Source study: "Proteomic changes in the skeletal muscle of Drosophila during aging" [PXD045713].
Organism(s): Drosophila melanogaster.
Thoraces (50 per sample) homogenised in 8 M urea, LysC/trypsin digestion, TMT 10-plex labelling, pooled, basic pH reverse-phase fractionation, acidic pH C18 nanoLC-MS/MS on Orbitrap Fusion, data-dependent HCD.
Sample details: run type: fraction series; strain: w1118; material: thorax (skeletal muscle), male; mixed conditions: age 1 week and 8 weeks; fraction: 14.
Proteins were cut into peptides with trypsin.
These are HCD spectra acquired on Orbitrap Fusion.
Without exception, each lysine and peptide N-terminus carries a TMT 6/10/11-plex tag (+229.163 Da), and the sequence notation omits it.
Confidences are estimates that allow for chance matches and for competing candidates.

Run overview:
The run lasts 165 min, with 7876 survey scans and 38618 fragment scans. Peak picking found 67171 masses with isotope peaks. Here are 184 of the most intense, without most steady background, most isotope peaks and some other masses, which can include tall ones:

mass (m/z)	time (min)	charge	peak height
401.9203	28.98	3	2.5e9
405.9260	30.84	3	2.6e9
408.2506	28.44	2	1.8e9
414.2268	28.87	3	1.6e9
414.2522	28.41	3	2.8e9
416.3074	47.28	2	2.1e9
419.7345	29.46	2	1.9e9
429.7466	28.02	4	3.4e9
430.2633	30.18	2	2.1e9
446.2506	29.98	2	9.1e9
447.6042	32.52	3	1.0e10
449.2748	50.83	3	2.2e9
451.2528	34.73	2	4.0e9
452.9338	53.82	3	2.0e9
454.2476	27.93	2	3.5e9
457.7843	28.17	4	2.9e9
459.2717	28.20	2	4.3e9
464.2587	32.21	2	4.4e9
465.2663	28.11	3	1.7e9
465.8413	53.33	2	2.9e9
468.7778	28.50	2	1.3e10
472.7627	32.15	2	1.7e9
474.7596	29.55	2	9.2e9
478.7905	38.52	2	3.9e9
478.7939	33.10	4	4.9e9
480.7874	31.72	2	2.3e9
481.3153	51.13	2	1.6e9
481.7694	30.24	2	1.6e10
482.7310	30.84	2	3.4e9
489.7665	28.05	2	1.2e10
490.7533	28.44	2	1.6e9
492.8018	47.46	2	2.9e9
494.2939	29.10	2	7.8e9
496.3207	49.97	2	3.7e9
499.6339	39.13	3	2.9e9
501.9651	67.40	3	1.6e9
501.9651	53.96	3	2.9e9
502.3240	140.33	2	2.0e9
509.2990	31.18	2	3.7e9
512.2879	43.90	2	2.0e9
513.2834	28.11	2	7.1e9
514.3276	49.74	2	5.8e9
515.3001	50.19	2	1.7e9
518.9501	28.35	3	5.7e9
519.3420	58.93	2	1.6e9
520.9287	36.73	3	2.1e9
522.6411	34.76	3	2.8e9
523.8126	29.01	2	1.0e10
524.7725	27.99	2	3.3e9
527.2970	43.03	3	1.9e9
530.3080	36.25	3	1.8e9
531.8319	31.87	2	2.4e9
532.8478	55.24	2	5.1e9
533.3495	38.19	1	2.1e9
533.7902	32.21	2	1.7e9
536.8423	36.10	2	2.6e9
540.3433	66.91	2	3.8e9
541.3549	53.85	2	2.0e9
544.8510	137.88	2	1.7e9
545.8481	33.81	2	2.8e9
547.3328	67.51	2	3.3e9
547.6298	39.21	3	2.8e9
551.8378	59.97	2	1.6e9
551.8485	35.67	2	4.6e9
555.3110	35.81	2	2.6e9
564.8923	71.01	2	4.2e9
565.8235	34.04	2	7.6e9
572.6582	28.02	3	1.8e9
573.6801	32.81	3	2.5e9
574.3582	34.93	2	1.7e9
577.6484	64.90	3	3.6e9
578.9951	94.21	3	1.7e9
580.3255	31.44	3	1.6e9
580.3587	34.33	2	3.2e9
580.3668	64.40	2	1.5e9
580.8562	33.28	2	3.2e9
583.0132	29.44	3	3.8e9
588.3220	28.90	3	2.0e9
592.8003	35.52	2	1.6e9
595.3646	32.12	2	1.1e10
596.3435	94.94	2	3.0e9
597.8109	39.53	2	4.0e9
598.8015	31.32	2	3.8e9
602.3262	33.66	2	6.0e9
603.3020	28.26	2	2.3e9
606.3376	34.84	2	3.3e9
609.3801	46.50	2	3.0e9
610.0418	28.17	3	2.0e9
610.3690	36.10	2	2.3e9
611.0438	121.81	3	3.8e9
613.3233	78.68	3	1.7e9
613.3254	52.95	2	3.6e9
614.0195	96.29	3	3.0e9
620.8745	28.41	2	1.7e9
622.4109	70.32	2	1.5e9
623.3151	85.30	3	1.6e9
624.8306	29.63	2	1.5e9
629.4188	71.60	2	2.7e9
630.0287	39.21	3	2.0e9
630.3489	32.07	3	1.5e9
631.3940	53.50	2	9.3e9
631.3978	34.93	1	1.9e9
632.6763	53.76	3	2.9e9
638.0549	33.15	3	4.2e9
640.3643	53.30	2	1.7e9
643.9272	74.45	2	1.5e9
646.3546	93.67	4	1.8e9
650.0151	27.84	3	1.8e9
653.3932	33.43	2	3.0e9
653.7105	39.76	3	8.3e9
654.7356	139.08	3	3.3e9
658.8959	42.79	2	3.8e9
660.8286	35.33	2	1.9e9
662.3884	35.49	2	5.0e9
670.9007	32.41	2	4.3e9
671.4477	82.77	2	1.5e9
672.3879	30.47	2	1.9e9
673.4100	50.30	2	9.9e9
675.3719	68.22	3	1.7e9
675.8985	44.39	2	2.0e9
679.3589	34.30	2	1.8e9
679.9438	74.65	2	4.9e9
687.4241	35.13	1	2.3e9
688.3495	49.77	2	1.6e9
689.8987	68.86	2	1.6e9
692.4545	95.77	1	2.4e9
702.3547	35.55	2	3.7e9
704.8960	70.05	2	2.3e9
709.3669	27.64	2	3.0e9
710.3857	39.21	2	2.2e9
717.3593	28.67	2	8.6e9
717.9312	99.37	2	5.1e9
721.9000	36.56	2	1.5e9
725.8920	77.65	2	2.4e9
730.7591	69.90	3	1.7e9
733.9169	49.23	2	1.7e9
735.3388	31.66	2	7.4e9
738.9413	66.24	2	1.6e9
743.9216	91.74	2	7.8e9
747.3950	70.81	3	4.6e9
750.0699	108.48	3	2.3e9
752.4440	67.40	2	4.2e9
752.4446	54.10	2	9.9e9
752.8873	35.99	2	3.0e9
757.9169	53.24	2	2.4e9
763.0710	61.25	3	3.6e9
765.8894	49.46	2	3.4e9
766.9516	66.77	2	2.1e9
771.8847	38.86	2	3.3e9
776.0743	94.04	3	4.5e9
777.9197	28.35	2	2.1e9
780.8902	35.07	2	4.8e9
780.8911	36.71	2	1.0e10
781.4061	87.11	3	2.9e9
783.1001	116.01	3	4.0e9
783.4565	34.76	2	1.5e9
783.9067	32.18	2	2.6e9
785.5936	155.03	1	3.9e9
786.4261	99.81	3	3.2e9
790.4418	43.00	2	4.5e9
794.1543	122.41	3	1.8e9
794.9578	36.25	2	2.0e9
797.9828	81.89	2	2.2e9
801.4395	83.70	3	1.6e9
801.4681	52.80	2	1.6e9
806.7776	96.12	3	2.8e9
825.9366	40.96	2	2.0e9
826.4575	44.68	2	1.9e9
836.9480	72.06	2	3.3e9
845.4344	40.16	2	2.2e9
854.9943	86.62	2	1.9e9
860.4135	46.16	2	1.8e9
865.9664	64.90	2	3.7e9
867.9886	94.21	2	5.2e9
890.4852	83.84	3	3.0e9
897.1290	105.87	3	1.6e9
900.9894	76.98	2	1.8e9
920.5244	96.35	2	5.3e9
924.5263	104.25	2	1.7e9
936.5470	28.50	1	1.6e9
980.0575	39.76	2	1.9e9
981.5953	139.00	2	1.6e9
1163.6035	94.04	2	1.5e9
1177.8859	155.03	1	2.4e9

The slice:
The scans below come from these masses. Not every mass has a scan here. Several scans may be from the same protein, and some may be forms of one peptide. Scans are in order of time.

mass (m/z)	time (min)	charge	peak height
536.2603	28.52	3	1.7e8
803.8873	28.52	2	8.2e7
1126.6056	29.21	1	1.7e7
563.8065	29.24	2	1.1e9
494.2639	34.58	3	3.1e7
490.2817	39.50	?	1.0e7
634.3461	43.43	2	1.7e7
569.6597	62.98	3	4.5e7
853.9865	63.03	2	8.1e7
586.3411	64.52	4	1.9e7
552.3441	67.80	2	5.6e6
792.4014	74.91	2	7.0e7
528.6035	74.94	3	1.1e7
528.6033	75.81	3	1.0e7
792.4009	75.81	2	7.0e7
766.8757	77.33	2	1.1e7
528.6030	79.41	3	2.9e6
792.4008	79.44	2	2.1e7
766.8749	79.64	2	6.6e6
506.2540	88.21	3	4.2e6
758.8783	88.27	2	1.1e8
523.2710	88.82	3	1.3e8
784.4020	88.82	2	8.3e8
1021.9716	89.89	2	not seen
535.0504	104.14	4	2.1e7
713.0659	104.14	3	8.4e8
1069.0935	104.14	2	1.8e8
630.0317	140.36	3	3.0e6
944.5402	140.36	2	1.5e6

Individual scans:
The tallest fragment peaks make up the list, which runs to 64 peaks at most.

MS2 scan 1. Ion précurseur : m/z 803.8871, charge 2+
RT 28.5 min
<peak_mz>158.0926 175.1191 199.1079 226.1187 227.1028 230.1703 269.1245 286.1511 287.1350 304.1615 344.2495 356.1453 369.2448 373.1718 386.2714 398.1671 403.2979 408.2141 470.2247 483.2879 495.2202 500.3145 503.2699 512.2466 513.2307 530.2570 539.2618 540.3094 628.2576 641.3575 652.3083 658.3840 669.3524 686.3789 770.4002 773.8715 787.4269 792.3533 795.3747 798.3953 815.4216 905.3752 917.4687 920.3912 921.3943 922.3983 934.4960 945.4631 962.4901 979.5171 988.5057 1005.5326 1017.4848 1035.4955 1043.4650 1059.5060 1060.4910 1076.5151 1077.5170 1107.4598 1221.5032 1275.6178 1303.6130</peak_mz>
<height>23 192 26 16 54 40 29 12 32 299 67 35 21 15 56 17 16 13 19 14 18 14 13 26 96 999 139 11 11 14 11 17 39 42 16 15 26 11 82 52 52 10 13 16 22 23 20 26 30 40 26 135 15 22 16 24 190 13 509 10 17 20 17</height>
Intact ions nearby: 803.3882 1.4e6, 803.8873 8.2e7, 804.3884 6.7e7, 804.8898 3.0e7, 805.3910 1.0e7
Marked peaks: y1-NH3 158.0926; y1 175.1191; int PE-CO 199.1079; int PE 227.1028; tag ion 230.1703; y2-H2O 286.1511; y2-NH3 287.1350; y2 304.1615; int PEE 356.1453; b1 386.2714; b5(2+) 408.2141; b2-NH3 483.2879; b2 500.3145; y4-H2O 512.2466; y4-NH3 513.2307; y4 530.2570; b7(2+) 539.2618; b3-NH3 540.3094; y5-NH3 628.2576; b9(2+) 652.3083; a4 658.3840; b4-NH3 669.3524; b4 686.3789; a5 787.4269; y6 792.3533; p-NH3(2+) 795.3747; b5-NH3 798.3953; b5 815.4216; y7 921.3943; y7 iso1 922.3983; a6 934.4960; b6-NH3 945.4631; b6 962.4901; b7-H2O 1059.5060; b7-NH3 1060.4910; b7 1077.5170; y9 1107.4598; y10 1221.5032; a9 1275.6178; b9 1303.6130
Plausible peptides:
  RNGEEFDPEER	high
Protein: Protein Obscurin (Obsc, A8DYP0)

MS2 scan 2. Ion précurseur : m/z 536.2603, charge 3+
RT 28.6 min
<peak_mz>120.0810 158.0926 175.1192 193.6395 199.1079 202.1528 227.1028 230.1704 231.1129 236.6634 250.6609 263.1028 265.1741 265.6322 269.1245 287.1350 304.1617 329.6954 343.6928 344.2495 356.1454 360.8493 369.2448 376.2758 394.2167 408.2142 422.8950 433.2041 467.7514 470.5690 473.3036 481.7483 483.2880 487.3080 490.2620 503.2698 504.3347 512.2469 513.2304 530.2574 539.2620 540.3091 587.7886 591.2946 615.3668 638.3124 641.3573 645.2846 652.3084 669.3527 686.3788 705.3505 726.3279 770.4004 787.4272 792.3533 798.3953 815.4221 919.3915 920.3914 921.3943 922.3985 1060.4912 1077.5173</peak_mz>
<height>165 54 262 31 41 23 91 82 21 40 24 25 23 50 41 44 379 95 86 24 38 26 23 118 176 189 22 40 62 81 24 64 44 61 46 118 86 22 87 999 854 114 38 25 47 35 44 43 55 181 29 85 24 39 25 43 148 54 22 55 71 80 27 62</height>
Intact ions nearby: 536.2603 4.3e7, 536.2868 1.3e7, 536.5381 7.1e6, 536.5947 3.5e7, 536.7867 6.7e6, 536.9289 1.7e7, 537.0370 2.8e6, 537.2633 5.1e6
The same neutral mass as scan 1, in a different charge state and at about the same time. The peaks in common include scan 1's b7, b7(2+), b9(2+), y1, y2, y4, y6 and y7.
Marked peaks: imm. F 120.0810; y1-NH3 158.0926; y1 175.1192; b1(2+) 193.6395; int PE-CO 199.1079; int PE 227.1028; tag ion 230.1704; b2(2+) 250.6609; int FD 263.1028; y4(2+) 265.6322; y2-NH3 287.1350; y2 304.1617; b4(2+) 343.6928; int PEE 356.1454; b5(2+) 408.2142; y3 433.2041; b6(2+) 481.7483; b2-NH3 483.2880; y4-H2O 512.2469; y4-NH3 513.2304; y4 530.2574; b7(2+) 539.2620; b3-NH3 540.3091; b8(2+) 587.7886; y5 645.2846; b9(2+) 652.3084; b4-NH3 669.3527; b4 686.3788; a5 787.4272; y6 792.3533; b5-NH3 798.3953; b5 815.4221; y7 921.3943; y7 iso1 922.3985; b7-NH3 1060.4912; b7 1077.5173
Plausible peptides:
  RNGEEFDPEER	high
Protein: Protein Obscurin (Obsc, A8DYP0)

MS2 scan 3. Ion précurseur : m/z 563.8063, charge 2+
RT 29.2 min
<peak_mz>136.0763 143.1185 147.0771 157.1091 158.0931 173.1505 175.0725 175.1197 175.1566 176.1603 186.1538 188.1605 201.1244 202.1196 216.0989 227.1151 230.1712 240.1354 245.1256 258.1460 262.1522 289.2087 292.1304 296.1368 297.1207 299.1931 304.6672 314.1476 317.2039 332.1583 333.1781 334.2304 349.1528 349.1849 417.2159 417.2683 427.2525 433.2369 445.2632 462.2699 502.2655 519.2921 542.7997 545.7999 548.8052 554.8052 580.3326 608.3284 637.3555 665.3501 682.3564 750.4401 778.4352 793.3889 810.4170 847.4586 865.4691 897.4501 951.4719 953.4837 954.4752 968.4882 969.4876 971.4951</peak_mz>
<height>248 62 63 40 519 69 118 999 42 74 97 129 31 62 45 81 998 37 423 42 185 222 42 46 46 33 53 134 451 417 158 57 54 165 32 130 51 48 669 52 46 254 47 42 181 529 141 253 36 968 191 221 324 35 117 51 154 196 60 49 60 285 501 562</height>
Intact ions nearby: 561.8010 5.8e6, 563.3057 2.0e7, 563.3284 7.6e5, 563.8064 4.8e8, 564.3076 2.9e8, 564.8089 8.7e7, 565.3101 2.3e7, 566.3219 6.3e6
Marked peaks: imm. Y 136.0763; int SS-CO 147.0771; y1-H2O 157.1091; y1-NH3 158.0931; int SS 175.0725; y1 175.1197; int IS 201.1244; tag ion 230.1712; int GIS-H2O 240.1354; y2-NH3 245.1256; int GIS 258.1460; y2 262.1522; a1 289.2087; int QY 292.1304; b1 317.2039; y3-NH3 332.1583; int QYG 349.1528; y3 349.1849; a2 417.2683; b2-H2O 427.2525; b2 445.2632; y4 462.2699; y5-NH3 502.2655; y5 519.2921; p-H2O(2+) 554.8052; a3 580.3326; b3 608.3284; a4 637.3555; b4 665.3501; y6 682.3564; a5 750.4401; b5 778.4352; y7-NH3 793.3889; y7 810.4170; b6-H2O 847.4586; b6 865.4691
Plausible peptides:
  SQYGISSR	high
Protein: Protein Obscurin (Obsc, A8DYP0)

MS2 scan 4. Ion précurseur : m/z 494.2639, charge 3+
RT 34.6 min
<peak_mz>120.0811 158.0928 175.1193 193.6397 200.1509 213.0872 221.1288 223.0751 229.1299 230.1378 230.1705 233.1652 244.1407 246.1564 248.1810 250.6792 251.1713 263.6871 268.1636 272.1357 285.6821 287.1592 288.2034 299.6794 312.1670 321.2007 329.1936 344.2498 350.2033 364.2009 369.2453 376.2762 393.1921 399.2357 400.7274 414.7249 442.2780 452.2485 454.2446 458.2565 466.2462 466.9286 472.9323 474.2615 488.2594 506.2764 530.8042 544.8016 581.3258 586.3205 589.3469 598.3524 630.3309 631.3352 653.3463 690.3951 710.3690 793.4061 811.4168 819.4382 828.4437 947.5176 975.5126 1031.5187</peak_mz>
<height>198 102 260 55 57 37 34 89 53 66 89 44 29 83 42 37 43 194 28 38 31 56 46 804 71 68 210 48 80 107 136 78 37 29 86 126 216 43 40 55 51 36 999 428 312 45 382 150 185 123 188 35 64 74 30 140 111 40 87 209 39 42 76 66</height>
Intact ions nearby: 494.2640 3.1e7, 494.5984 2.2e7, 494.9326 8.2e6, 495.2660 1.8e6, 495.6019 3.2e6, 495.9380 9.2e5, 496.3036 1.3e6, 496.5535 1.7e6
Marked peaks: imm. F 120.0811; y1-NH3 158.0928; y1 175.1193; b1(2+) 193.6397; y2-NH3 229.1299; tag ion 230.1705; y2 246.1564; b3(2+) 299.6794; y3-CH4SO 329.1936; b4(2+) 364.2009; y3 393.1921; b5(2+) 414.7249; y4-CH4SO 442.2780; p-CH4SO(3+) 472.9323; b6(2+) 488.2594; y4 506.2764; b7(2+) 544.8016; b3-NH3 581.3258; y5-CH4SO 589.3469; b3 598.3524; y5 653.3463; y6-CH4SO 690.3951; b4-NH3 710.3690; b5-NH3 811.4168; y7-CH4SO 819.4382; b5 828.4437; a6 947.5176; b6 975.5126; y9-CH4SO 1031.5187
Plausible peptides:
  RPDETFIM[Oxidation]AR	high
Protein: Protein Obscurin (Obsc, A8DYP0)

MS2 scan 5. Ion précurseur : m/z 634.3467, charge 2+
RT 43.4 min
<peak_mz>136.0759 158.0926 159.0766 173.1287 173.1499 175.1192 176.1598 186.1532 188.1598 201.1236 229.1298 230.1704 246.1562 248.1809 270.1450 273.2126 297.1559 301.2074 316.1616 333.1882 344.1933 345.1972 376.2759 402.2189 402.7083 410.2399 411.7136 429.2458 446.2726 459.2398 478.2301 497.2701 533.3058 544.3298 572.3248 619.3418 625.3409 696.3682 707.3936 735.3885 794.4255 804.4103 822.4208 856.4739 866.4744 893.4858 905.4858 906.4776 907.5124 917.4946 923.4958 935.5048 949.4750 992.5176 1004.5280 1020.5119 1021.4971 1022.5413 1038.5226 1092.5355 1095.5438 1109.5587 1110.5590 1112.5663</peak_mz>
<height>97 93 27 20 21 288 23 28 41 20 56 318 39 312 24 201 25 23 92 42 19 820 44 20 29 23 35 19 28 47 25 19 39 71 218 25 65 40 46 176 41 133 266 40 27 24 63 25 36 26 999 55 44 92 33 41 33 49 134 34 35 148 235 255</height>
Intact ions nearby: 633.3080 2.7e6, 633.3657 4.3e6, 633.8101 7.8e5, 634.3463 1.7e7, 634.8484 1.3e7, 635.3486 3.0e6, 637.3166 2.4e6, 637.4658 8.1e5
Marked peaks: imm. Y 136.0759; y1-NH3 158.0926; int SA 159.0766; int SI-CO 173.1287; y1 175.1192; int SI 201.1236; y2-NH3 229.1298; tag ion 230.1704; y2 246.1562; y3-NH3 316.1616; y3 333.1882; b1 345.1972; b2 402.2189; y4-NH3 429.2458; y4 446.2726; b3 459.2398; y5 533.3058; a4 544.3298; b4 572.3248; p-H2O(2+) 625.3409; y6 696.3682; a5 707.3936; b5 735.3885; a6 794.4255; b6-H2O 804.4103; b6 822.4208; y8 866.4744; y9-H2O 905.4858; y9-NH3 906.4776; a7 907.5124; b7-H2O 917.4946; y9 923.4958; b7 935.5048; b8-H2O 1004.5280; b8 1022.5413
Plausible peptides:
  DGGLYSISAR	high
Protein: Protein Obscurin (Obsc, A8DYP0)

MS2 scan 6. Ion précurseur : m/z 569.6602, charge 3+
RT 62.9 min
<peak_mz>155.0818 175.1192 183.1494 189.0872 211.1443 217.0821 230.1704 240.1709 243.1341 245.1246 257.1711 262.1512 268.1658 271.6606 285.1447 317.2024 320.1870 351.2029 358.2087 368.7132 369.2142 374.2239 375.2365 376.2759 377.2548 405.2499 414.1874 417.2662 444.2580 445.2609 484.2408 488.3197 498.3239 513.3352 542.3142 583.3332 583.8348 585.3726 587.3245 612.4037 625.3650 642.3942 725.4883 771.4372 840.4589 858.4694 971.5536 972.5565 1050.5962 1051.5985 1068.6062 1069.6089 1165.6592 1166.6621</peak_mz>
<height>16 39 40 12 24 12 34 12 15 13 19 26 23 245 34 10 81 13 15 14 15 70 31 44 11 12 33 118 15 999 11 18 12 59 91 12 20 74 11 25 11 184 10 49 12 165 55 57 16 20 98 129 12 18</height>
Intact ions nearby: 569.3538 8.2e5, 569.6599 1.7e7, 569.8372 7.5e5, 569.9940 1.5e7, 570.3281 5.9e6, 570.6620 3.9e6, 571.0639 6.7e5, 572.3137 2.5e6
Marked peaks: int GP 155.0818; y1 175.1192; int PL-CO 183.1494; int SE-CO 189.0872; int PL 211.1443; int SE 217.0821; tag ion 230.1704; y2-NH3 245.1246; y2 262.1512; int GPI 268.1658; b1 317.2024; y3-NH3 358.2087; b2 374.2239; y3 375.2365; int PPPL 405.2499; a3 417.2662; b3 445.2609; int PLSEG 484.2408; y4 488.3197; b4 542.3142; y11(2+) 583.3332; y5 585.3726; y6-NH3 625.3650; y6 642.3942; y7 771.4372; y8-H2O 840.4589; y8 858.4694; y9 971.5536; y9 iso1 972.5565; y10-H2O 1050.5962; y10-H2O iso1 1051.5985; y10 1068.6062; y10 iso1 1069.6089; y11 1165.6592
Plausible peptides:
  SGAPPPLSEGPIISR	high
Protein: Protein Obscurin (Obsc, A8DYP0)

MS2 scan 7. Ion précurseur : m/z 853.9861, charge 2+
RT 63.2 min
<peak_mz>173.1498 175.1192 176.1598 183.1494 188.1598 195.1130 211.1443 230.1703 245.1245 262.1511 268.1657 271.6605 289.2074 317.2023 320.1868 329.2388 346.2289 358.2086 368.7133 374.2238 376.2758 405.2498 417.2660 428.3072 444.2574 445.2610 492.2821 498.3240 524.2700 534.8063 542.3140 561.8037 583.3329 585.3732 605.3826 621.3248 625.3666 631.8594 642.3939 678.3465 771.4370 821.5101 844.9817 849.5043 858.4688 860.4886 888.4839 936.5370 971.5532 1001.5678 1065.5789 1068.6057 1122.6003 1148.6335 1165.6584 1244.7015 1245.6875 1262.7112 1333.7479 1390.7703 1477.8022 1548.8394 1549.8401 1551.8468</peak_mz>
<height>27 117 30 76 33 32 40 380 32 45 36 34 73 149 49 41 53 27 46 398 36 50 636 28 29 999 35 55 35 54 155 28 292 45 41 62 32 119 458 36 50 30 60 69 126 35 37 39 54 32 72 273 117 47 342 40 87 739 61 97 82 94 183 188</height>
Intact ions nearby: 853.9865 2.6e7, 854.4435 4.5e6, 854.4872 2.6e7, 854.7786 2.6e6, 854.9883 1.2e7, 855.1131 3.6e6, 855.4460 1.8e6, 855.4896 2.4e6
Same neutral mass as scan 6, at another charge and at about the same time. The peaks in common include that scan's y5, y6, y7, y8, y9, y10, y11 and y11(2+).
Marked peaks: y1 175.1192; int PL-CO 183.1494; int PP 195.1130; int PL 211.1443; tag ion 230.1703; y2-NH3 245.1245; y2 262.1511; int GPI 268.1657; a1 289.2074; b1 317.2023; a2 346.2289; y3-NH3 358.2086; b2 374.2238; int PPPL 405.2498; a3 417.2660; b3 445.2610; int PPPLS 492.2821; int PPLSE 524.2700; y10(2+) 534.8063; b4 542.3140; y11(2+) 583.3329; y5 585.3732; int PPPLSE 621.3248; y6-NH3 625.3666; y12(2+) 631.8594; y6 642.3939; y7 771.4370; a7 821.5101; p-H2O(2+) 844.9817; b7 849.5043; y8 858.4688; b8 936.5370; y9 971.5532; b9 1065.5789; y10 1068.6057; b10 1122.6003; y11-NH3 1148.6335; y11 1165.6584; y12-H2O 1244.7015; y12-NH3 1245.6875; y12 1262.7112; y13 1333.7479; y14 1390.7703
Plausible peptides:
  SGAPPPLSEGPIISR	high
Protein: Protein Obscurin (Obsc, A8DYP0)

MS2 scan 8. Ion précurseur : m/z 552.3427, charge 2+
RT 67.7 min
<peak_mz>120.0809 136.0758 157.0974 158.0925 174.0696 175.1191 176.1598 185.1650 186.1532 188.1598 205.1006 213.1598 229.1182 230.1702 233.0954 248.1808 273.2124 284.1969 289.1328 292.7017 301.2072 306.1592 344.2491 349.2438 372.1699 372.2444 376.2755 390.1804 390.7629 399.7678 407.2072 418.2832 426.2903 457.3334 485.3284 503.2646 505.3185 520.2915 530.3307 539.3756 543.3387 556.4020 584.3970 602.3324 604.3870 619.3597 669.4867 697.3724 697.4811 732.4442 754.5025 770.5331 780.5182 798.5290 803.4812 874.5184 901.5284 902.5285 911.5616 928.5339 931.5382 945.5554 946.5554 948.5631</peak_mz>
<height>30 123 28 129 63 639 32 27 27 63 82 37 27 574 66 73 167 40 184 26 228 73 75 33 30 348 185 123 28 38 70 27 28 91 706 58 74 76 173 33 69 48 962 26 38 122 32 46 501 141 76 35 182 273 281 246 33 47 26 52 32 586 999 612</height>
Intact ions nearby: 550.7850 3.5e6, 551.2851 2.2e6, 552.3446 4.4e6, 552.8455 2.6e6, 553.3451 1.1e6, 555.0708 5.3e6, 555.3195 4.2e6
Marked peaks: y1-NH3 158.0925; y1 175.1191; int IV-CO 185.1650; int TM-CO 205.1006; int IV 213.1598; tag ion 230.1702; int TM 233.0954; a1 273.2124; int AIV 284.1969; y2-NH3 289.1328; b1 301.2072; y2 306.1592; a2 344.2491; b2 372.2444; y3-NH3 390.1804; y3 407.2072; a3 457.3334; b3 485.3284; y4-NH3 503.2646; y4 520.2915; p-H2O(2+) 543.3387; a4 556.4020; b4 584.3970; y5-NH3 602.3324; y5 619.3597; a5 669.4867; b5 697.4811; y6 732.4442; a6 770.5331; b6-H2O 780.5182; b6 798.5290; y7 803.4812; b7-H2O 911.5616
Plausible peptides:
  AAIVLTMR	high
Protein: Signal transducer and transcription activator (Stat92E, Q24151)

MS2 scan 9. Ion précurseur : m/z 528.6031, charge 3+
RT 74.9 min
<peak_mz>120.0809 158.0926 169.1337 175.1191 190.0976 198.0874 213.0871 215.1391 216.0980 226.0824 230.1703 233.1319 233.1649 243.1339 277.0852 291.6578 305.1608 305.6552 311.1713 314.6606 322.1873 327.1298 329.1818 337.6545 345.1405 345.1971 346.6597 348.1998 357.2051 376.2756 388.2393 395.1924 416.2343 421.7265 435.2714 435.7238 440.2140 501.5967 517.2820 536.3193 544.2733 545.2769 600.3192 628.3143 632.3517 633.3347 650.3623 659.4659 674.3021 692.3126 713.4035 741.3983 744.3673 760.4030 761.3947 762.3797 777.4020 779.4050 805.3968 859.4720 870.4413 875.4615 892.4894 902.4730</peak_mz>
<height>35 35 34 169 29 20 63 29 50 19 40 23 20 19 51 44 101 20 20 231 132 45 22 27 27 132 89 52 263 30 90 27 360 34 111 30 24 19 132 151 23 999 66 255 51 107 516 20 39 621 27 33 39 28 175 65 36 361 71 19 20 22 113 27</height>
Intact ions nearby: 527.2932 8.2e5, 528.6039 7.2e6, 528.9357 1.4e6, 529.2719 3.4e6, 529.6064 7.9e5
Marked peaks: imm. F 120.0809; y1-NH3 158.0926; y1 175.1191; int NT-H2O 198.0874; int TL 215.1391; int NT 216.0980; tag ion 230.1703; int IE 243.1339; int EM[Oxidation] 277.0852; y2-NH3 305.1608; int NTL-H2O 311.1713; y2 322.1873; int ENT-H2O 327.1298; int NTL 329.1818; int ENT 345.1405; b1 345.1971; a2 388.2393; b2 416.2343; y3 435.2714; a3 517.2820; y4 536.3193; b3 545.2769; b4-CH4SO 628.3143; y5-H2O 632.3517; y5-NH3 633.3347; y5 650.3623; b4-H2O 674.3021; b4 692.3126; b5-CH4SO 741.3983; y6-H2O 761.3947; y6-NH3 762.3797; a5 777.4020; y6 779.4050; b5 805.3968; b6-CH4SO 870.4413; y7-NH3 875.4615; y7 892.4894
Plausible peptides:
  DAEM[Oxidation]IENTLFR	high
Protein: Protein Obscurin (Obsc, A8DYP0)

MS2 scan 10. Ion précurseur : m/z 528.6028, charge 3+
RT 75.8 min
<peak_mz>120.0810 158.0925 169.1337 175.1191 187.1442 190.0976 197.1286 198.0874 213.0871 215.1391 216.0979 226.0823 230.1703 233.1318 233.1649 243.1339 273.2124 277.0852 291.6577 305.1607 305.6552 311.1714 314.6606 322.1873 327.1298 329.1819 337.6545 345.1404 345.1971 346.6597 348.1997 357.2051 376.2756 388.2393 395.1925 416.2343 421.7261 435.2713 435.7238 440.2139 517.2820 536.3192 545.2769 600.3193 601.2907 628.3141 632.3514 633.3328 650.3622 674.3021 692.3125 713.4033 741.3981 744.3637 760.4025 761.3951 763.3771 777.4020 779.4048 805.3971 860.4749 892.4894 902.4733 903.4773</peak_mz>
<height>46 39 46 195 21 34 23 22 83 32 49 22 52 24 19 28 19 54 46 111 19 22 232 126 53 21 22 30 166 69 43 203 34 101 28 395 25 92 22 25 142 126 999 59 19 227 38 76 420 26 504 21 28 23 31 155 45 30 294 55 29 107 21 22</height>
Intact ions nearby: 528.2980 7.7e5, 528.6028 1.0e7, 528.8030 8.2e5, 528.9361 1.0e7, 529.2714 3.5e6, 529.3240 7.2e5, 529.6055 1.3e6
The same precursor as scan 9. Recurring here: that scan's b5, y1, y2, y3, y4, y5, y6 and y7.
Marked peaks: imm. F 120.0810; y1-NH3 158.0925; y1 175.1191; int TL-CO 187.1442; int TL-H2O 197.1286; int NT-H2O 198.0874; int TL 215.1391; int NT 216.0979; tag ion 230.1703; int IE 243.1339; int EM[Oxidation] 277.0852; y2-NH3 305.1607; int NTL-H2O 311.1714; y2 322.1873; int ENT-H2O 327.1298; int NTL 329.1819; int ENT 345.1404; b1 345.1971; a2 388.2393; b2 416.2343; y3 435.2713; a3 517.2820; y4 536.3192; b3 545.2769; b4-CH4SO 628.3141; y5-H2O 632.3514; y5-NH3 633.3328; y5 650.3622; b4-H2O 674.3021; b4 692.3125; b5-CH4SO 741.3981; y6-H2O 761.3951; a5 777.4020; y6 779.4048; b5 805.3971; y7 892.4894
Plausible peptides:
  DAEM[Oxidation]IENTLFR	high
Protein: Protein Obscurin (Obsc, A8DYP0)

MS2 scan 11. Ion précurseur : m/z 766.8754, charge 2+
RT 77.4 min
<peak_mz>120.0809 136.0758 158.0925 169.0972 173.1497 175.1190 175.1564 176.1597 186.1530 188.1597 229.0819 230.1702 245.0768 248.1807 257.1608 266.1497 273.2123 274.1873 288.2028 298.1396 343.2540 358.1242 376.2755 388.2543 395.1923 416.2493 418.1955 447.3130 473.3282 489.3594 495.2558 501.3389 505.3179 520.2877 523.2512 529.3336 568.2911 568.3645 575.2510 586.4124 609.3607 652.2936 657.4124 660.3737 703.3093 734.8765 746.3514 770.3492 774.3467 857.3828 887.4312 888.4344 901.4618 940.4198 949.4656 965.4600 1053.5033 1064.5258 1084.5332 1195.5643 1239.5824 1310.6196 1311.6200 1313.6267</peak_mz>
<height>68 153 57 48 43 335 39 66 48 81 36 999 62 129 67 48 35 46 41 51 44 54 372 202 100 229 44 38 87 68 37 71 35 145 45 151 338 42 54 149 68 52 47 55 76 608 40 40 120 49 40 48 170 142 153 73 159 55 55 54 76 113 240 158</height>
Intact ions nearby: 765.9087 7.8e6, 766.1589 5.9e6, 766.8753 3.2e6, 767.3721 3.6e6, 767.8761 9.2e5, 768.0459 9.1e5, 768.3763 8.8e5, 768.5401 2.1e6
Marked peaks: imm. Y 136.0758; y1-NH3 158.0925; y1 175.1190; tag ion 230.1702; y2-NH3 257.1608; y2 274.1873; a1 388.2543; b1 416.2493; a2 501.3389; b2 529.3336; y4 568.2911; p-CH4SO(2+) 734.8765; y6 770.3492; y7 857.3828; b6-CH4SO 901.4618; y8-CH4SO 940.4198; b6 965.4600; y9-CH4SO 1053.5033; b7-CH4SO 1064.5258; b8-CH4SO 1195.5643
Plausible peptides:
  WLM[Oxidation]SSDYMVR	high
Protein: Protein Obscurin (Obsc, A8DYP0)

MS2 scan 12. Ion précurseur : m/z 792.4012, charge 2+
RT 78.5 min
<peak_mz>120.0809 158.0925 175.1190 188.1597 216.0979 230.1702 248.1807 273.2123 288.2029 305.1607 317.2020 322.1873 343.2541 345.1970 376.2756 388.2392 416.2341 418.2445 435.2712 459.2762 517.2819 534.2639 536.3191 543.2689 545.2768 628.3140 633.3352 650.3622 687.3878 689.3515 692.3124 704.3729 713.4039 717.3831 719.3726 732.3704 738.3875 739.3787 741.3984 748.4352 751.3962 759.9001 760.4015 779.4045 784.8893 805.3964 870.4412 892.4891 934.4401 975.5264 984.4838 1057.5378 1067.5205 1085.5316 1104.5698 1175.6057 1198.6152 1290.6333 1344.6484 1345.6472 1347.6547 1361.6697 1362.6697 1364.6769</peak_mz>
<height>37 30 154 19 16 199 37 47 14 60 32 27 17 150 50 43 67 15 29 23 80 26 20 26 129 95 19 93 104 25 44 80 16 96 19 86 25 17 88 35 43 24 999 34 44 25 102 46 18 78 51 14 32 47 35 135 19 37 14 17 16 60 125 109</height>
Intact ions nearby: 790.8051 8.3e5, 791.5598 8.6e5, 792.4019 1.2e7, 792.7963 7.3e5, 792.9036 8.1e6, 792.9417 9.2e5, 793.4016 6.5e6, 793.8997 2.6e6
The same neutral mass as scan 9, at another charge, but 4 min later. The peaks in common include scan 9's b5, y1, y2, y3, y4, y5, y6 and y7.
Marked peaks: imm. F 120.0809; y1-NH3 158.0925; y1 175.1190; tag ion 230.1702; y2-NH3 305.1607; a1 317.2020; y2 322.1873; b1 345.1970; a2 388.2392; b2 416.2341; y3-NH3 418.2445; y3 435.2712; a3 517.2819; y4 536.3191; b3 545.2768; b4-CH4SO 628.3140; y5-NH3 633.3352; y5 650.3622; b4 692.3124; b5-CH4SO 741.3984; p-CH4SO(2+) 760.4015; y6 779.4045; b5 805.3964; b6-CH4SO 870.4412; y7 892.4891; b6 934.4401; y8-CH4SO 975.5264; b7-CH4SO 984.4838; b8-CH4SO 1085.5316; y9-CH4SO 1104.5698; y10-CH4SO 1175.6057; b9-CH4SO 1198.6152
Plausible peptides:
  DAEM[Oxidation]IENTLFR	high
Protein: Protein Obscurin (Obsc, A8DYP0)

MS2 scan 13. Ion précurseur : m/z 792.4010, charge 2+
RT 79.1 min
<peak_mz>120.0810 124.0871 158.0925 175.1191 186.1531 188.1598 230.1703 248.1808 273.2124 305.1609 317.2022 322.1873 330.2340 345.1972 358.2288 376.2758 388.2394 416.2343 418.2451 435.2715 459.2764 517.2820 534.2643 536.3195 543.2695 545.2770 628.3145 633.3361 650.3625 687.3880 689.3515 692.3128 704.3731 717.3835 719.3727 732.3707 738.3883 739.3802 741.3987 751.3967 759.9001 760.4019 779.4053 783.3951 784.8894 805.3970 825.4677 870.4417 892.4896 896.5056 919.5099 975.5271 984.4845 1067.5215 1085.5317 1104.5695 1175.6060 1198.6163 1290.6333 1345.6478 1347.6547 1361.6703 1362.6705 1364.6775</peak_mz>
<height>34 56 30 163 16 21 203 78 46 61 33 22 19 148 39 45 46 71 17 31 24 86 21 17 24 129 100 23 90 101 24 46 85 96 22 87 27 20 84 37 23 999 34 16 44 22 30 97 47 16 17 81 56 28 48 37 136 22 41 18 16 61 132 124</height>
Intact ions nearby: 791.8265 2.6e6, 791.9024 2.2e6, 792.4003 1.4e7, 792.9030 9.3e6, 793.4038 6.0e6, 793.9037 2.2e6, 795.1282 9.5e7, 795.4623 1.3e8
Same neutral mass as scan 9, at another charge, but 4 min later. The peaks in common include scan 9's b5, y1, y2, y3, y4, y5, y6 and y7.
Marked peaks: imm. F 120.0810; y1-NH3 158.0925; y1 175.1191; tag ion 230.1703; y2-NH3 305.1609; a1 317.2022; y2 322.1873; b1 345.1972; a2 388.2394; b2 416.2343; y3-NH3 418.2451; y3 435.2715; a3 517.2820; y4 536.3195; b3 545.2770; b4-CH4SO 628.3145; y5-NH3 633.3361; y5 650.3625; b4 692.3128; b5-CH4SO 741.3987; p-CH4SO(2+) 760.4019; y6 779.4053; p-H2O(2+) 783.3951; b5 805.3970; b6-CH4SO 870.4417; y7 892.4896; y8-CH4SO 975.5271; b7-CH4SO 984.4845; b8-CH4SO 1085.5317; y9-CH4SO 1104.5695; y10-CH4SO 1175.6060; b9-CH4SO 1198.6163
Plausible peptides:
  DAEM[Oxidation]IENTLFR	high
Protein: Protein Obscurin (Obsc, A8DYP0)

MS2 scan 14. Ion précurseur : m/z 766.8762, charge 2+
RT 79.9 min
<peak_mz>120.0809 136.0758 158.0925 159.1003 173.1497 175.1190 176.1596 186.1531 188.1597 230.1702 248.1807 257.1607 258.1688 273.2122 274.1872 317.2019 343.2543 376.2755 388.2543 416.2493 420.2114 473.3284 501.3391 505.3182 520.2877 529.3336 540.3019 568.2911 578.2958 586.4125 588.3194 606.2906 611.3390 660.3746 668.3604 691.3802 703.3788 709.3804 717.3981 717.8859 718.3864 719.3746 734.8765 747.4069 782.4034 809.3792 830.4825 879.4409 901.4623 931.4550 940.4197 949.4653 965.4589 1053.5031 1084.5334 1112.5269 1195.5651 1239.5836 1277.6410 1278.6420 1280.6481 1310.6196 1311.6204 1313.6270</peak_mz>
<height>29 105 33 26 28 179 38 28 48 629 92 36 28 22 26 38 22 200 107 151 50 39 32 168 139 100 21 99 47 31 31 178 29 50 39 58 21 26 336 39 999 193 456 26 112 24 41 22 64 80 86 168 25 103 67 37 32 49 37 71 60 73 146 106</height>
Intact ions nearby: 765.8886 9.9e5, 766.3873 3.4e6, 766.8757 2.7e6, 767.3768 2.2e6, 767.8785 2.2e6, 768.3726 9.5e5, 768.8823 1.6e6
The same precursor as scan 11, but 2 min later. A modification may sit on another residue here, which would move the fragments between the two sites. Shared peaks include that scan's b1, b2, y1 and y2.
Marked peaks: imm. Y 136.0758; y1-NH3 158.0925; y1 175.1190; tag ion 230.1702; y2-NH3 257.1607; y2 274.1872; a1 388.2543; b1 416.2493; a2 501.3391; y4-CH4SO 520.2877; b2 529.3336; b3 660.3746; p-CH4SO(2+) 734.8765; b4 747.4069; y7-CH4SO 809.3792; b6-H2O 931.4550; y8-CH4SO 940.4197; b6 949.4653; y9-CH4SO 1053.5031; a7 1084.5334; b7 1112.5269; b8-CH4SO 1195.5651
Plausible peptides:
  WLMSSDYM[Oxidation]VR	high
Protein: Protein Obscurin (Obsc, A8DYP0)

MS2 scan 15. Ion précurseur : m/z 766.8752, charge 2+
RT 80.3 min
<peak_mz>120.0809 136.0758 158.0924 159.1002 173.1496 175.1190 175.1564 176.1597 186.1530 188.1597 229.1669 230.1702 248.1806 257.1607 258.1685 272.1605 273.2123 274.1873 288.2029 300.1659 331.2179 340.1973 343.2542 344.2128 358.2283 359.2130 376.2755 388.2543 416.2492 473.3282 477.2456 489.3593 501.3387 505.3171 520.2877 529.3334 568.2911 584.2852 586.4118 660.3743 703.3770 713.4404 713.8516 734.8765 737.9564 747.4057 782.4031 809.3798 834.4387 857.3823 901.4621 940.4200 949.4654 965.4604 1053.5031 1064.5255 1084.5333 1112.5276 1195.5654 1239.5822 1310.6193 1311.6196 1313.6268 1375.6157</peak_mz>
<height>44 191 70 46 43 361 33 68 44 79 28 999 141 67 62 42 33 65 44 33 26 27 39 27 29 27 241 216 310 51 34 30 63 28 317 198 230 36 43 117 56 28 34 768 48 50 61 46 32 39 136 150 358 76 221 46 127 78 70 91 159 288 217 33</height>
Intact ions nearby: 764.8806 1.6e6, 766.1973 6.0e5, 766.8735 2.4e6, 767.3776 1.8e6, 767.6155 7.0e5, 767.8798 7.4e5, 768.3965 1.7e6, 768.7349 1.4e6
Same precursor as scan 11, but 3 min later. A modification may sit on another residue here, which would move the fragments between the two sites. Recurring here: that scan's b1, b2, y1 and y2.
Marked peaks: imm. Y 136.0758; y1-NH3 158.0924; y1 175.1190; tag ion 230.1702; y2-NH3 257.1607; y2 274.1873; a1 388.2543; b1 416.2492; a2 501.3387; y4-CH4SO 520.2877; b2 529.3334; y4 584.2852; b3 660.3743; p-CH4SO(2+) 734.8765; b4 747.4057; y7-CH4SO 809.3798; b5 834.4387; y8-CH4SO 940.4200; b6 949.4654; y9-CH4SO 1053.5031; a7 1084.5333; b7 1112.5276; b8-CH4SO 1195.5654
Plausible peptides:
  WLMSSDYM[Oxidation]VR	high
Protein: Protein Obscurin (Obsc, A8DYP0)

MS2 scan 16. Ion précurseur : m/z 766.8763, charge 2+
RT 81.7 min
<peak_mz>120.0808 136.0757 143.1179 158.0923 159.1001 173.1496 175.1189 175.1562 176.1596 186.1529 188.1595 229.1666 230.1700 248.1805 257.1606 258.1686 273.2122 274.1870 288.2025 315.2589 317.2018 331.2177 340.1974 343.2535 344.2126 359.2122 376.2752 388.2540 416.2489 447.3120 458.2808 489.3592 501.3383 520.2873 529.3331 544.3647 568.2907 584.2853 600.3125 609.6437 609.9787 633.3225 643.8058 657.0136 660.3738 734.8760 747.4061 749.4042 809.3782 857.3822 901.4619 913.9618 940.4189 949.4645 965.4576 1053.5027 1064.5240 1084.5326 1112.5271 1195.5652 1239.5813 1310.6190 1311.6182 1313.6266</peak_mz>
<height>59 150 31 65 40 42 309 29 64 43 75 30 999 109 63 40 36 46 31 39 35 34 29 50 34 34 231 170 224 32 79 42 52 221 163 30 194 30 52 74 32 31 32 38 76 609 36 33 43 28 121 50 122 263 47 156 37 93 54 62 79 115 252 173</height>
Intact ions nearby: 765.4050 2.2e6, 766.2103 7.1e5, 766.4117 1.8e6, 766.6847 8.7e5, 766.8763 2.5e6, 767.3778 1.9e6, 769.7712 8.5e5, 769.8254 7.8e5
The same precursor as scan 14, but 2 min later. The peaks in common include scan 14's b1, b2, b3, b4, b6, b7, y1 and y2.
Marked peaks: imm. Y 136.0757; y1-NH3 158.0923; y1 175.1189; tag ion 230.1700; y2-NH3 257.1606; y2 274.1870; a1 388.2540; b1 416.2489; a2 501.3383; y4-CH4SO 520.2873; b2 529.3331; y4 584.2853; b3 660.3738; p-CH4SO(2+) 734.8760; b4 747.4061; y7-CH4SO 809.3782; y8-CH4SO 940.4189; b6 949.4645; y9-CH4SO 1053.5027; a7 1084.5326; b7 1112.5271; b8-CH4SO 1195.5652
Plausible peptides:
  WLMSSDYM[Oxidation]VR	fairly high
  WLM[Oxidation]SSDYMVR	very low
Protein: Protein Obscurin (Obsc, A8DYP0)

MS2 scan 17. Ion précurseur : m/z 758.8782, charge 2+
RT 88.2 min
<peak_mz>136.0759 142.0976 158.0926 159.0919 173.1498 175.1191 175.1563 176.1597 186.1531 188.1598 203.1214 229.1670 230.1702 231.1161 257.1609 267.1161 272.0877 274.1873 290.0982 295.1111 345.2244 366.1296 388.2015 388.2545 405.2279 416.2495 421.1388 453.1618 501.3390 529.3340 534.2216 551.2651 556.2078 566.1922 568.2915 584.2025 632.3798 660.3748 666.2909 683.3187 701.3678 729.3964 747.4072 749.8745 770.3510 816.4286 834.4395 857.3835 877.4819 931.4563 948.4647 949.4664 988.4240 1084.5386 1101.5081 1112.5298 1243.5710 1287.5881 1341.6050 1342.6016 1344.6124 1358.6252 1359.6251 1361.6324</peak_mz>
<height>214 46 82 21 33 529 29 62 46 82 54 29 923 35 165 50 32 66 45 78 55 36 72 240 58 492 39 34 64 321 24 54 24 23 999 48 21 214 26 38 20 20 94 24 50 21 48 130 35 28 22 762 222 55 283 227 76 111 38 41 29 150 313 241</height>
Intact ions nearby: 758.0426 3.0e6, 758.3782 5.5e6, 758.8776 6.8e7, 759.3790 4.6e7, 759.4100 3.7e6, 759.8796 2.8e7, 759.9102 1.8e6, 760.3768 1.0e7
Relative to scan 15, the neutral mass is about 15.99 Da lighter. The peaks in common include that scan's b2, b3, b4, b5, b6, b7, y1 and y2. Moved by the same mass: scan 15's y4 to 568.2915.
Marked peaks: imm. Y 136.0759; y1-NH3 158.0926; imm. W 159.0919; y1 175.1191; int MV-CO 203.1214; tag ion 230.1702; int MV 231.1161; y2-NH3 257.1609; int YM-CO 267.1161; int SSD-H2O 272.0877; y2 274.1873; int SSD 290.0982; int YM 295.1111; int SDY 366.1296; y3-NH3 388.2015; a1 388.2545; y3 405.2279; b1 416.2495; int MSSD 421.1388; int SSDY 453.1618; a2 501.3390; b2 529.3340; y4 568.2915; a3 632.3798; b3 660.3748; y5-NH3 666.2909; y5 683.3187; b4-H2O 729.3964; b4 747.4072; p-H2O(2+) 749.8745; y6 770.3510; b5-H2O 816.4286; b5 834.4395; y7 857.3835; b6-H2O 931.4563; b6 949.4664; y8 988.4240; a7 1084.5386; y9 1101.5081; b7 1112.5298; b8 1243.5710
Plausible peptides:
  WLMSSDYMVR	high
Protein: Protein Obscurin (Obsc, A8DYP0)

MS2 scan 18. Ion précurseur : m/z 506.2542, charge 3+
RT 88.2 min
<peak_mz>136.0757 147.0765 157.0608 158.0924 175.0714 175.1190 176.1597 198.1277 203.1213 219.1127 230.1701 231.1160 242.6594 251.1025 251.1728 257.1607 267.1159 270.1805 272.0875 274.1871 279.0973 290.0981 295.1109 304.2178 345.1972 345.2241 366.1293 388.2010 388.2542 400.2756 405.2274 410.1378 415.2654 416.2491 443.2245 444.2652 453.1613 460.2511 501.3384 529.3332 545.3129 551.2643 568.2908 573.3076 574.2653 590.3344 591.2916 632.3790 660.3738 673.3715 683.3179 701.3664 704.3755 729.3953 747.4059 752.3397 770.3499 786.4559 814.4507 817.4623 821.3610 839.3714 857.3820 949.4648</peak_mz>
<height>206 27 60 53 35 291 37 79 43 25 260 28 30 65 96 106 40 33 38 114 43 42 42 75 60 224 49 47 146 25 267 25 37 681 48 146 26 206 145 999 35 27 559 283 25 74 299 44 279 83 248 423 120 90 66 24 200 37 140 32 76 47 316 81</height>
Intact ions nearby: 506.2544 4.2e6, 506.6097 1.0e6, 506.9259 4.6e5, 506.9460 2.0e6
The same neutral mass as scan 17, at another charge and at about the same time. Shared peaks include that scan's b6, y1, y2, y3, y4, y5, y6 and y7.
Marked peaks: imm. Y 136.0757; int SS-CO 147.0765; int SS-H2O 157.0608; y1-NH3 158.0924; int SS 175.0714; y1 175.1190; int MV-CO 203.1213; tag ion 230.1701; int MV 231.1160; int DY-CO 251.1025; y2-NH3 257.1607; int YM-CO 267.1159; int SSD-H2O 272.0875; y2 274.1871; int DY 279.0973; int SSD 290.0981; int YM 295.1109; int SDY 366.1293; y3-NH3 388.2010; a1 388.2542; y3 405.2274; int DYM 410.1378; b1 416.2491; int SSDY 453.1613; a2 501.3384; b2 529.3332; y4 568.2908; a3 632.3790; b3 660.3738; y5 683.3179; b4-H2O 729.3953; b4 747.4059; y6-H2O 752.3397; y6 770.3499; y7-H2O 839.3714; y7 857.3820; b6 949.4648
Plausible peptides:
  WLMSSDYMVR	high
Protein: Protein Obscurin (Obsc, A8DYP0)

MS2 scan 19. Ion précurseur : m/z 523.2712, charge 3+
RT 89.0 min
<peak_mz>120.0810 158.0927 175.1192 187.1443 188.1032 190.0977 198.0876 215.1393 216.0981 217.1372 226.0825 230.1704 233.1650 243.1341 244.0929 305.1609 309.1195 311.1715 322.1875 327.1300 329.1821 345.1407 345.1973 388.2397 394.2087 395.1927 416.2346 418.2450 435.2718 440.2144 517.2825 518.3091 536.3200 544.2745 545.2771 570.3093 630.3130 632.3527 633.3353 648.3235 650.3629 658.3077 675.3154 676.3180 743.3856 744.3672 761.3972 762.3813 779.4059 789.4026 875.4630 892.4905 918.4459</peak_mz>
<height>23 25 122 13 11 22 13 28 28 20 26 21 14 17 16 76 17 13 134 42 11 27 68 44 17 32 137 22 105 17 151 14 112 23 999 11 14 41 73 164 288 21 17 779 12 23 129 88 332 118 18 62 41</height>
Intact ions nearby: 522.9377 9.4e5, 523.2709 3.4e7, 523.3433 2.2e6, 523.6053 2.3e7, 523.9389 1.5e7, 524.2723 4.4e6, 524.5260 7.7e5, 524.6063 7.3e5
Relative to scan 10, this peptide measures about 15.99 Da lighter. Recurring here: scan 10's b3, y1, y2, y3, y4, y5, y6 and y7. Moved by the same mass: that scan's b4 to 676.3180, b5 to 789.4026.
Marked peaks: imm. F 120.0810; y1-NH3 158.0927; y1 175.1192; int TL-CO 187.1443; int NT-CO 188.1032; int NT-H2O 198.0876; int TL 215.1393; int NT 216.0981; int EN-H2O 226.0825; tag ion 230.1704; int IE 243.1341; int EN 244.0929; y2-NH3 305.1609; int NTL-H2O 311.1715; y2 322.1875; int ENT-H2O 327.1300; int NTL 329.1821; int ENT 345.1407; b1 345.1973; a2 388.2397; b2 416.2346; y3-NH3 418.2450; y3 435.2718; a3 517.2825; y4-H2O 518.3091; y4 536.3200; b3 545.2771; y5-H2O 632.3527; y5-NH3 633.3353; a4 648.3235; y5 650.3629; b4-H2O 658.3077; b4 676.3180; y6-H2O 761.3972; y6-NH3 762.3813; y6 779.4059; b5 789.4026; y7-NH3 875.4630; y7 892.4905; b6 918.4459
Plausible peptides:
  DAEMIENTLFR	high
Protein: Protein Obscurin (Obsc, A8DYP0)

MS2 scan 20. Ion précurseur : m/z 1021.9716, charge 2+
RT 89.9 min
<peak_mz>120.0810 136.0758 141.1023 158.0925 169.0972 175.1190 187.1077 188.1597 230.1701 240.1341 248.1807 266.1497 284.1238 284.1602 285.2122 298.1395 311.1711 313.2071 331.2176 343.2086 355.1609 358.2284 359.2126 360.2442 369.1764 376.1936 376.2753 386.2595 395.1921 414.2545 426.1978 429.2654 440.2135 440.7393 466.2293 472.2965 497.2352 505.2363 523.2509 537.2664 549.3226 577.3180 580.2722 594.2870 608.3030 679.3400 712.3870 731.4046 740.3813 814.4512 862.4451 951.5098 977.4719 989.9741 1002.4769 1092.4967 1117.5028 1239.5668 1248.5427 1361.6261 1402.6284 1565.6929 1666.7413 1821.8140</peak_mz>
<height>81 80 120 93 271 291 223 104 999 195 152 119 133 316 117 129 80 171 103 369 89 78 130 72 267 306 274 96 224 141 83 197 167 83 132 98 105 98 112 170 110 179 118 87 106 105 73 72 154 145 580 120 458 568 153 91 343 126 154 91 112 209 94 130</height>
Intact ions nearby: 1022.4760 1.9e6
Marked peaks: imm. F 120.0810; imm. Y 136.0758; y1-NH3 158.0925; y1 175.1190; tag ion 230.1701; y4 376.1936; b2-CH4SO 414.2545; y5 505.2363; b3-CH4SO 577.3180; y7 731.4046; b4-CH4SO 740.3813; y8 862.4451; y9 977.4719; p-CH4SO(2+) 989.9741; b6-CH4SO 1002.4769; y10 1092.4967; b7-CH4SO 1117.5028; y11 1239.5668; b8-CH4SO 1248.5427; b9-CH4SO 1361.6261; y12 1402.6284; y13 1565.6929; y14 1666.7413
Plausible peptides:
  M[Oxidation]TYYFDDMLIESGGR	high
Protein: Protein Obscurin (Obsc, A8DYP0)

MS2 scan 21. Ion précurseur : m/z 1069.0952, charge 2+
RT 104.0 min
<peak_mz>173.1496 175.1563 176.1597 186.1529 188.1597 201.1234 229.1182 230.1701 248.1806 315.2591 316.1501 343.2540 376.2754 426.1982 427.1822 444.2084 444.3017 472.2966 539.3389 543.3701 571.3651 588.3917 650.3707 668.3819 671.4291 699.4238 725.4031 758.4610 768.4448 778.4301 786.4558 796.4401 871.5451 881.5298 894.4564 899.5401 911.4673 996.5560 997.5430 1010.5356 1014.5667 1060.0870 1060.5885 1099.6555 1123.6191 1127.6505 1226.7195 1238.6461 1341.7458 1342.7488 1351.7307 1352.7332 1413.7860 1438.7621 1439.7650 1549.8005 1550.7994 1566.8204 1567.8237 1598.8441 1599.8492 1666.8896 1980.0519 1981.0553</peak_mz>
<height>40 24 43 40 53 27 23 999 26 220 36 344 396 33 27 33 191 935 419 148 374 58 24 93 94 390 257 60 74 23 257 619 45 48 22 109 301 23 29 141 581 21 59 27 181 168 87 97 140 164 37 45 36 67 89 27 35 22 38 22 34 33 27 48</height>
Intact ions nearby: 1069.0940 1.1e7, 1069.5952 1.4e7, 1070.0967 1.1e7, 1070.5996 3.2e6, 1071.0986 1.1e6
Marked peaks: int SL 201.1234; int EV 229.1182; tag ion 230.1701; a1 315.2591; int SLD 316.1501; b1 343.2540; y1 376.2754; int EVQS 444.2084; a2 444.3017; b2 472.2966; y2 539.3389; a3 543.3701; b3 571.3651; y3-H2O 650.3707; y3 668.3819; a4 671.4291; b4 699.4238; y4 725.4031; a5 758.4610; b5-H2O 768.4448; y5-H2O 778.4301; b5 786.4558; y5 796.4401; a6 871.5451; b6-H2O 881.5298; b6 899.5401; y6 911.4673; b7-H2O 996.5560; b7-NH3 997.5430; y7 1010.5356; b7 1014.5667; p-H2O(2+) 1060.0870; p-NH3(2+) 1060.5885; a8 1099.6555; y8 1123.6191; b8 1127.6505; b9 1226.7195; y9 1238.6461; b10 1341.7458; b10 iso1 1342.7488; y10 1351.7307; y10 iso1 1352.7332; y11 1438.7621; y11 iso1 1439.7650; y12-NH3 1549.8005; y12-NH3 iso1 1550.7994; y12 1566.8204; y12 iso1 1567.8237; b13 1598.8441; b13 iso1 1599.8492
Plausible peptides:
  LEVQSLDLVDAGEYK	high
Protein: Protein Obscurin (Obsc, A8DYP0)

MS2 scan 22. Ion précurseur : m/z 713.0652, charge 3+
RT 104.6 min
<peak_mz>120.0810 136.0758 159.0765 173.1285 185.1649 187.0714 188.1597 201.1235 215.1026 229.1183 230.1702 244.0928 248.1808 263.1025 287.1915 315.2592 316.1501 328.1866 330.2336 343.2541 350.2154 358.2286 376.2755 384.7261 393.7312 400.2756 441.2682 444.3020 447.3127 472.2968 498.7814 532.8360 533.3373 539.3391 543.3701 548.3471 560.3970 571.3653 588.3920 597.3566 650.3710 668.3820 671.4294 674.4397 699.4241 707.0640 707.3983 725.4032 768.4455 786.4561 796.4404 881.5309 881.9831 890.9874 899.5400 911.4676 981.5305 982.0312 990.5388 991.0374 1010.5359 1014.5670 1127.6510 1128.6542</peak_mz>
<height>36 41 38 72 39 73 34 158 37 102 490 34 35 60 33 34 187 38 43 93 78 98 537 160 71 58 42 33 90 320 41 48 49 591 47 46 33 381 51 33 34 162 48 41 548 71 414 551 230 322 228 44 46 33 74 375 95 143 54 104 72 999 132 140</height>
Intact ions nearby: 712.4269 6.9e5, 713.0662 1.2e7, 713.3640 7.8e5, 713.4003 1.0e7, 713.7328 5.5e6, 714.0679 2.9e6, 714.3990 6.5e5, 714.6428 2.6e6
The same neutral mass as scan 21, at another charge. The peaks in common include that scan's b8, y1, y2, y3, y4, y5, y6 and y7.
Marked peaks: imm. Y 136.0758; int DA-CO 159.0765; int SL-CO 173.1285; int DA 187.0714; int SL 201.1235; int VD 215.1026; int EV 229.1183; tag ion 230.1702; int DAG 244.0928; a1 315.2592; int SLD 316.1501; int DLV 328.1866; b1 343.2541; y1 376.2755; int LDLV 441.2682; a2 444.3020; b2 472.2968; y2 539.3391; a3 543.3701; b3 571.3653; y3-H2O 650.3710; y3 668.3820; a4 671.4294; b4 699.4241; p-H2O(3+) 707.0640; y4 725.4032; b5-H2O 768.4455; b5 786.4561; y5 796.4404; b6-H2O 881.5309; b6 899.5400; y6 911.4676; y7 1010.5359; b7 1014.5670; b8 1127.6510; b8 iso1 1128.6542
Plausible peptides:
  LEVQSLDLVDAGEYK	high
Protein: Protein Obscurin (Obsc, A8DYP0)

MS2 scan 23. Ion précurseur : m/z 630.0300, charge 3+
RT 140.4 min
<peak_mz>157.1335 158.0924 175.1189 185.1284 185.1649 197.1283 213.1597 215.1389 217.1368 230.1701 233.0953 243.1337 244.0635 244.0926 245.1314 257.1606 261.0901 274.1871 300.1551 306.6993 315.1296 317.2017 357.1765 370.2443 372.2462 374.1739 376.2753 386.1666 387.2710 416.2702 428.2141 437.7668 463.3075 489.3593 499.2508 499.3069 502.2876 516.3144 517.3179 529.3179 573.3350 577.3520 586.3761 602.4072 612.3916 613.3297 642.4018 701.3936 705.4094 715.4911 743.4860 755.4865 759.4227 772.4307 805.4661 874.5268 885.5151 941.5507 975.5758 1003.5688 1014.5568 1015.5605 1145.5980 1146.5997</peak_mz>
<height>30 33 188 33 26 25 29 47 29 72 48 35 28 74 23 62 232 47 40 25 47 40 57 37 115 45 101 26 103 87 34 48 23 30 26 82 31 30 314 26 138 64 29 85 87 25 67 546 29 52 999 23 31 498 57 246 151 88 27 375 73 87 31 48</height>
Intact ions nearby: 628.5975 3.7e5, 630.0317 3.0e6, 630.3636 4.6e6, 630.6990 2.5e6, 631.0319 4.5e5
Marked peaks: int LA-CO 157.1335; y1-NH3 158.0924; y1 175.1189; int LA 185.1284; int LV-CO 185.1649; int TL-H2O 197.1283; int LV 213.1597; int TL 215.1389; int IM-CO 217.1368; tag ion 230.1701; int ME-CO 233.0953; int EL 243.1337; int GGE 244.0926; int IM 245.1314; y2-NH3 257.1606; int ME 261.0901; y2 274.1871; int GEL 300.1551; int AGGE 315.1296; b1 317.2017; int GGEL 357.1765; y3-NH3 370.2443; int IME 374.1739; y3 387.2710; b2 416.2702; b3-H2O 499.3069; y4 516.3144; b3 517.3179; y5 573.3350; b4-H2O 612.3916; y6-NH3 613.3297; y7 701.3936; a5 715.4911; b5 743.4860; y8 772.4307; b6 874.5268; y9 885.5151; a7 975.5758; b7 1003.5688; y10 1014.5568; y10 iso1 1015.5605; y11 1145.5980
Plausible peptides:
  SVTLIMELAAGGELVR	high
Protein: Protein Obscurin (Obsc, A8DYP0)

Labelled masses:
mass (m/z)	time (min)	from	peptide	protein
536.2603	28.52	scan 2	RNGEEFDPEER	Obsc
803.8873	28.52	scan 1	RNGEEFDPEER	Obsc
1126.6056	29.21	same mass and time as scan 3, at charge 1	SQYGISSR	Obsc
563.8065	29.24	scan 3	SQYGISSR	Obsc
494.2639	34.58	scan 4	RPDETFIM[Oxidation]AR	Obsc
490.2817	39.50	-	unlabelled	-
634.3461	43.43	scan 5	DGGLYSISAR	Obsc
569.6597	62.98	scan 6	SGAPPPLSEGPIISR	Obsc
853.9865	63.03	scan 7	SGAPPPLSEGPIISR	Obsc
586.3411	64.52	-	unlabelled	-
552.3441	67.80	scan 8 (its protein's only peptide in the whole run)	AAIVLTMR	Stat92E (rests on one peptide)
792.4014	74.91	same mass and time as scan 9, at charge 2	DAEM[Oxidation]IENTLFR	Obsc
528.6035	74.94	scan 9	DAEM[Oxidation]IENTLFR	Obsc
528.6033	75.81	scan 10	DAEM[Oxidation]IENTLFR	Obsc
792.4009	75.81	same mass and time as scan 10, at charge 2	DAEM[Oxidation]IENTLFR	Obsc
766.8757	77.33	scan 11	WLM[Oxidation]SSDYMVR	Obsc
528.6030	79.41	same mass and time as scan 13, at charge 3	DAEM[Oxidation]IENTLFR	Obsc
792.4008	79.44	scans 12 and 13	DAEM[Oxidation]IENTLFR	Obsc
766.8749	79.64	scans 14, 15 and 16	WLMSSDYM[Oxidation]VR	Obsc
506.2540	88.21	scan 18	WLMSSDYMVR	Obsc
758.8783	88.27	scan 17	WLMSSDYMVR	Obsc
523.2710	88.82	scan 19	DAEMIENTLFR	Obsc
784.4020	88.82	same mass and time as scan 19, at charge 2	DAEMIENTLFR	Obsc
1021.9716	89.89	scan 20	M[Oxidation]TYYFDDMLIESGGR	Obsc
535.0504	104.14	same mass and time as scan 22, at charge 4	LEVQSLDLVDAGEYK	Obsc
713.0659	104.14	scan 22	LEVQSLDLVDAGEYK	Obsc
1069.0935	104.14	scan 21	LEVQSLDLVDAGEYK	Obsc
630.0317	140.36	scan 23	SVTLIMELAAGGELVR	Obsc
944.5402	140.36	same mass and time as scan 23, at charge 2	SVTLIMELAAGGELVR	Obsc

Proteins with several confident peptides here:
- Scans 1, 2, 3, 4, 5, 6, 7, 9, 10, 11, 12, 13, 14, 15, 16, 17, 18, 19, 20, 21, 22 and 23: 10 peptides of Protein Obscurin (Obsc, A8DYP0). These scans cover residues 944-951, 1131-1141, 1243-1253, 1873-1887, 2830-2844, 3004-3018, 3072-3081, 3134-3143, 3254-3269 and 4150-4159 of its 4218 residues.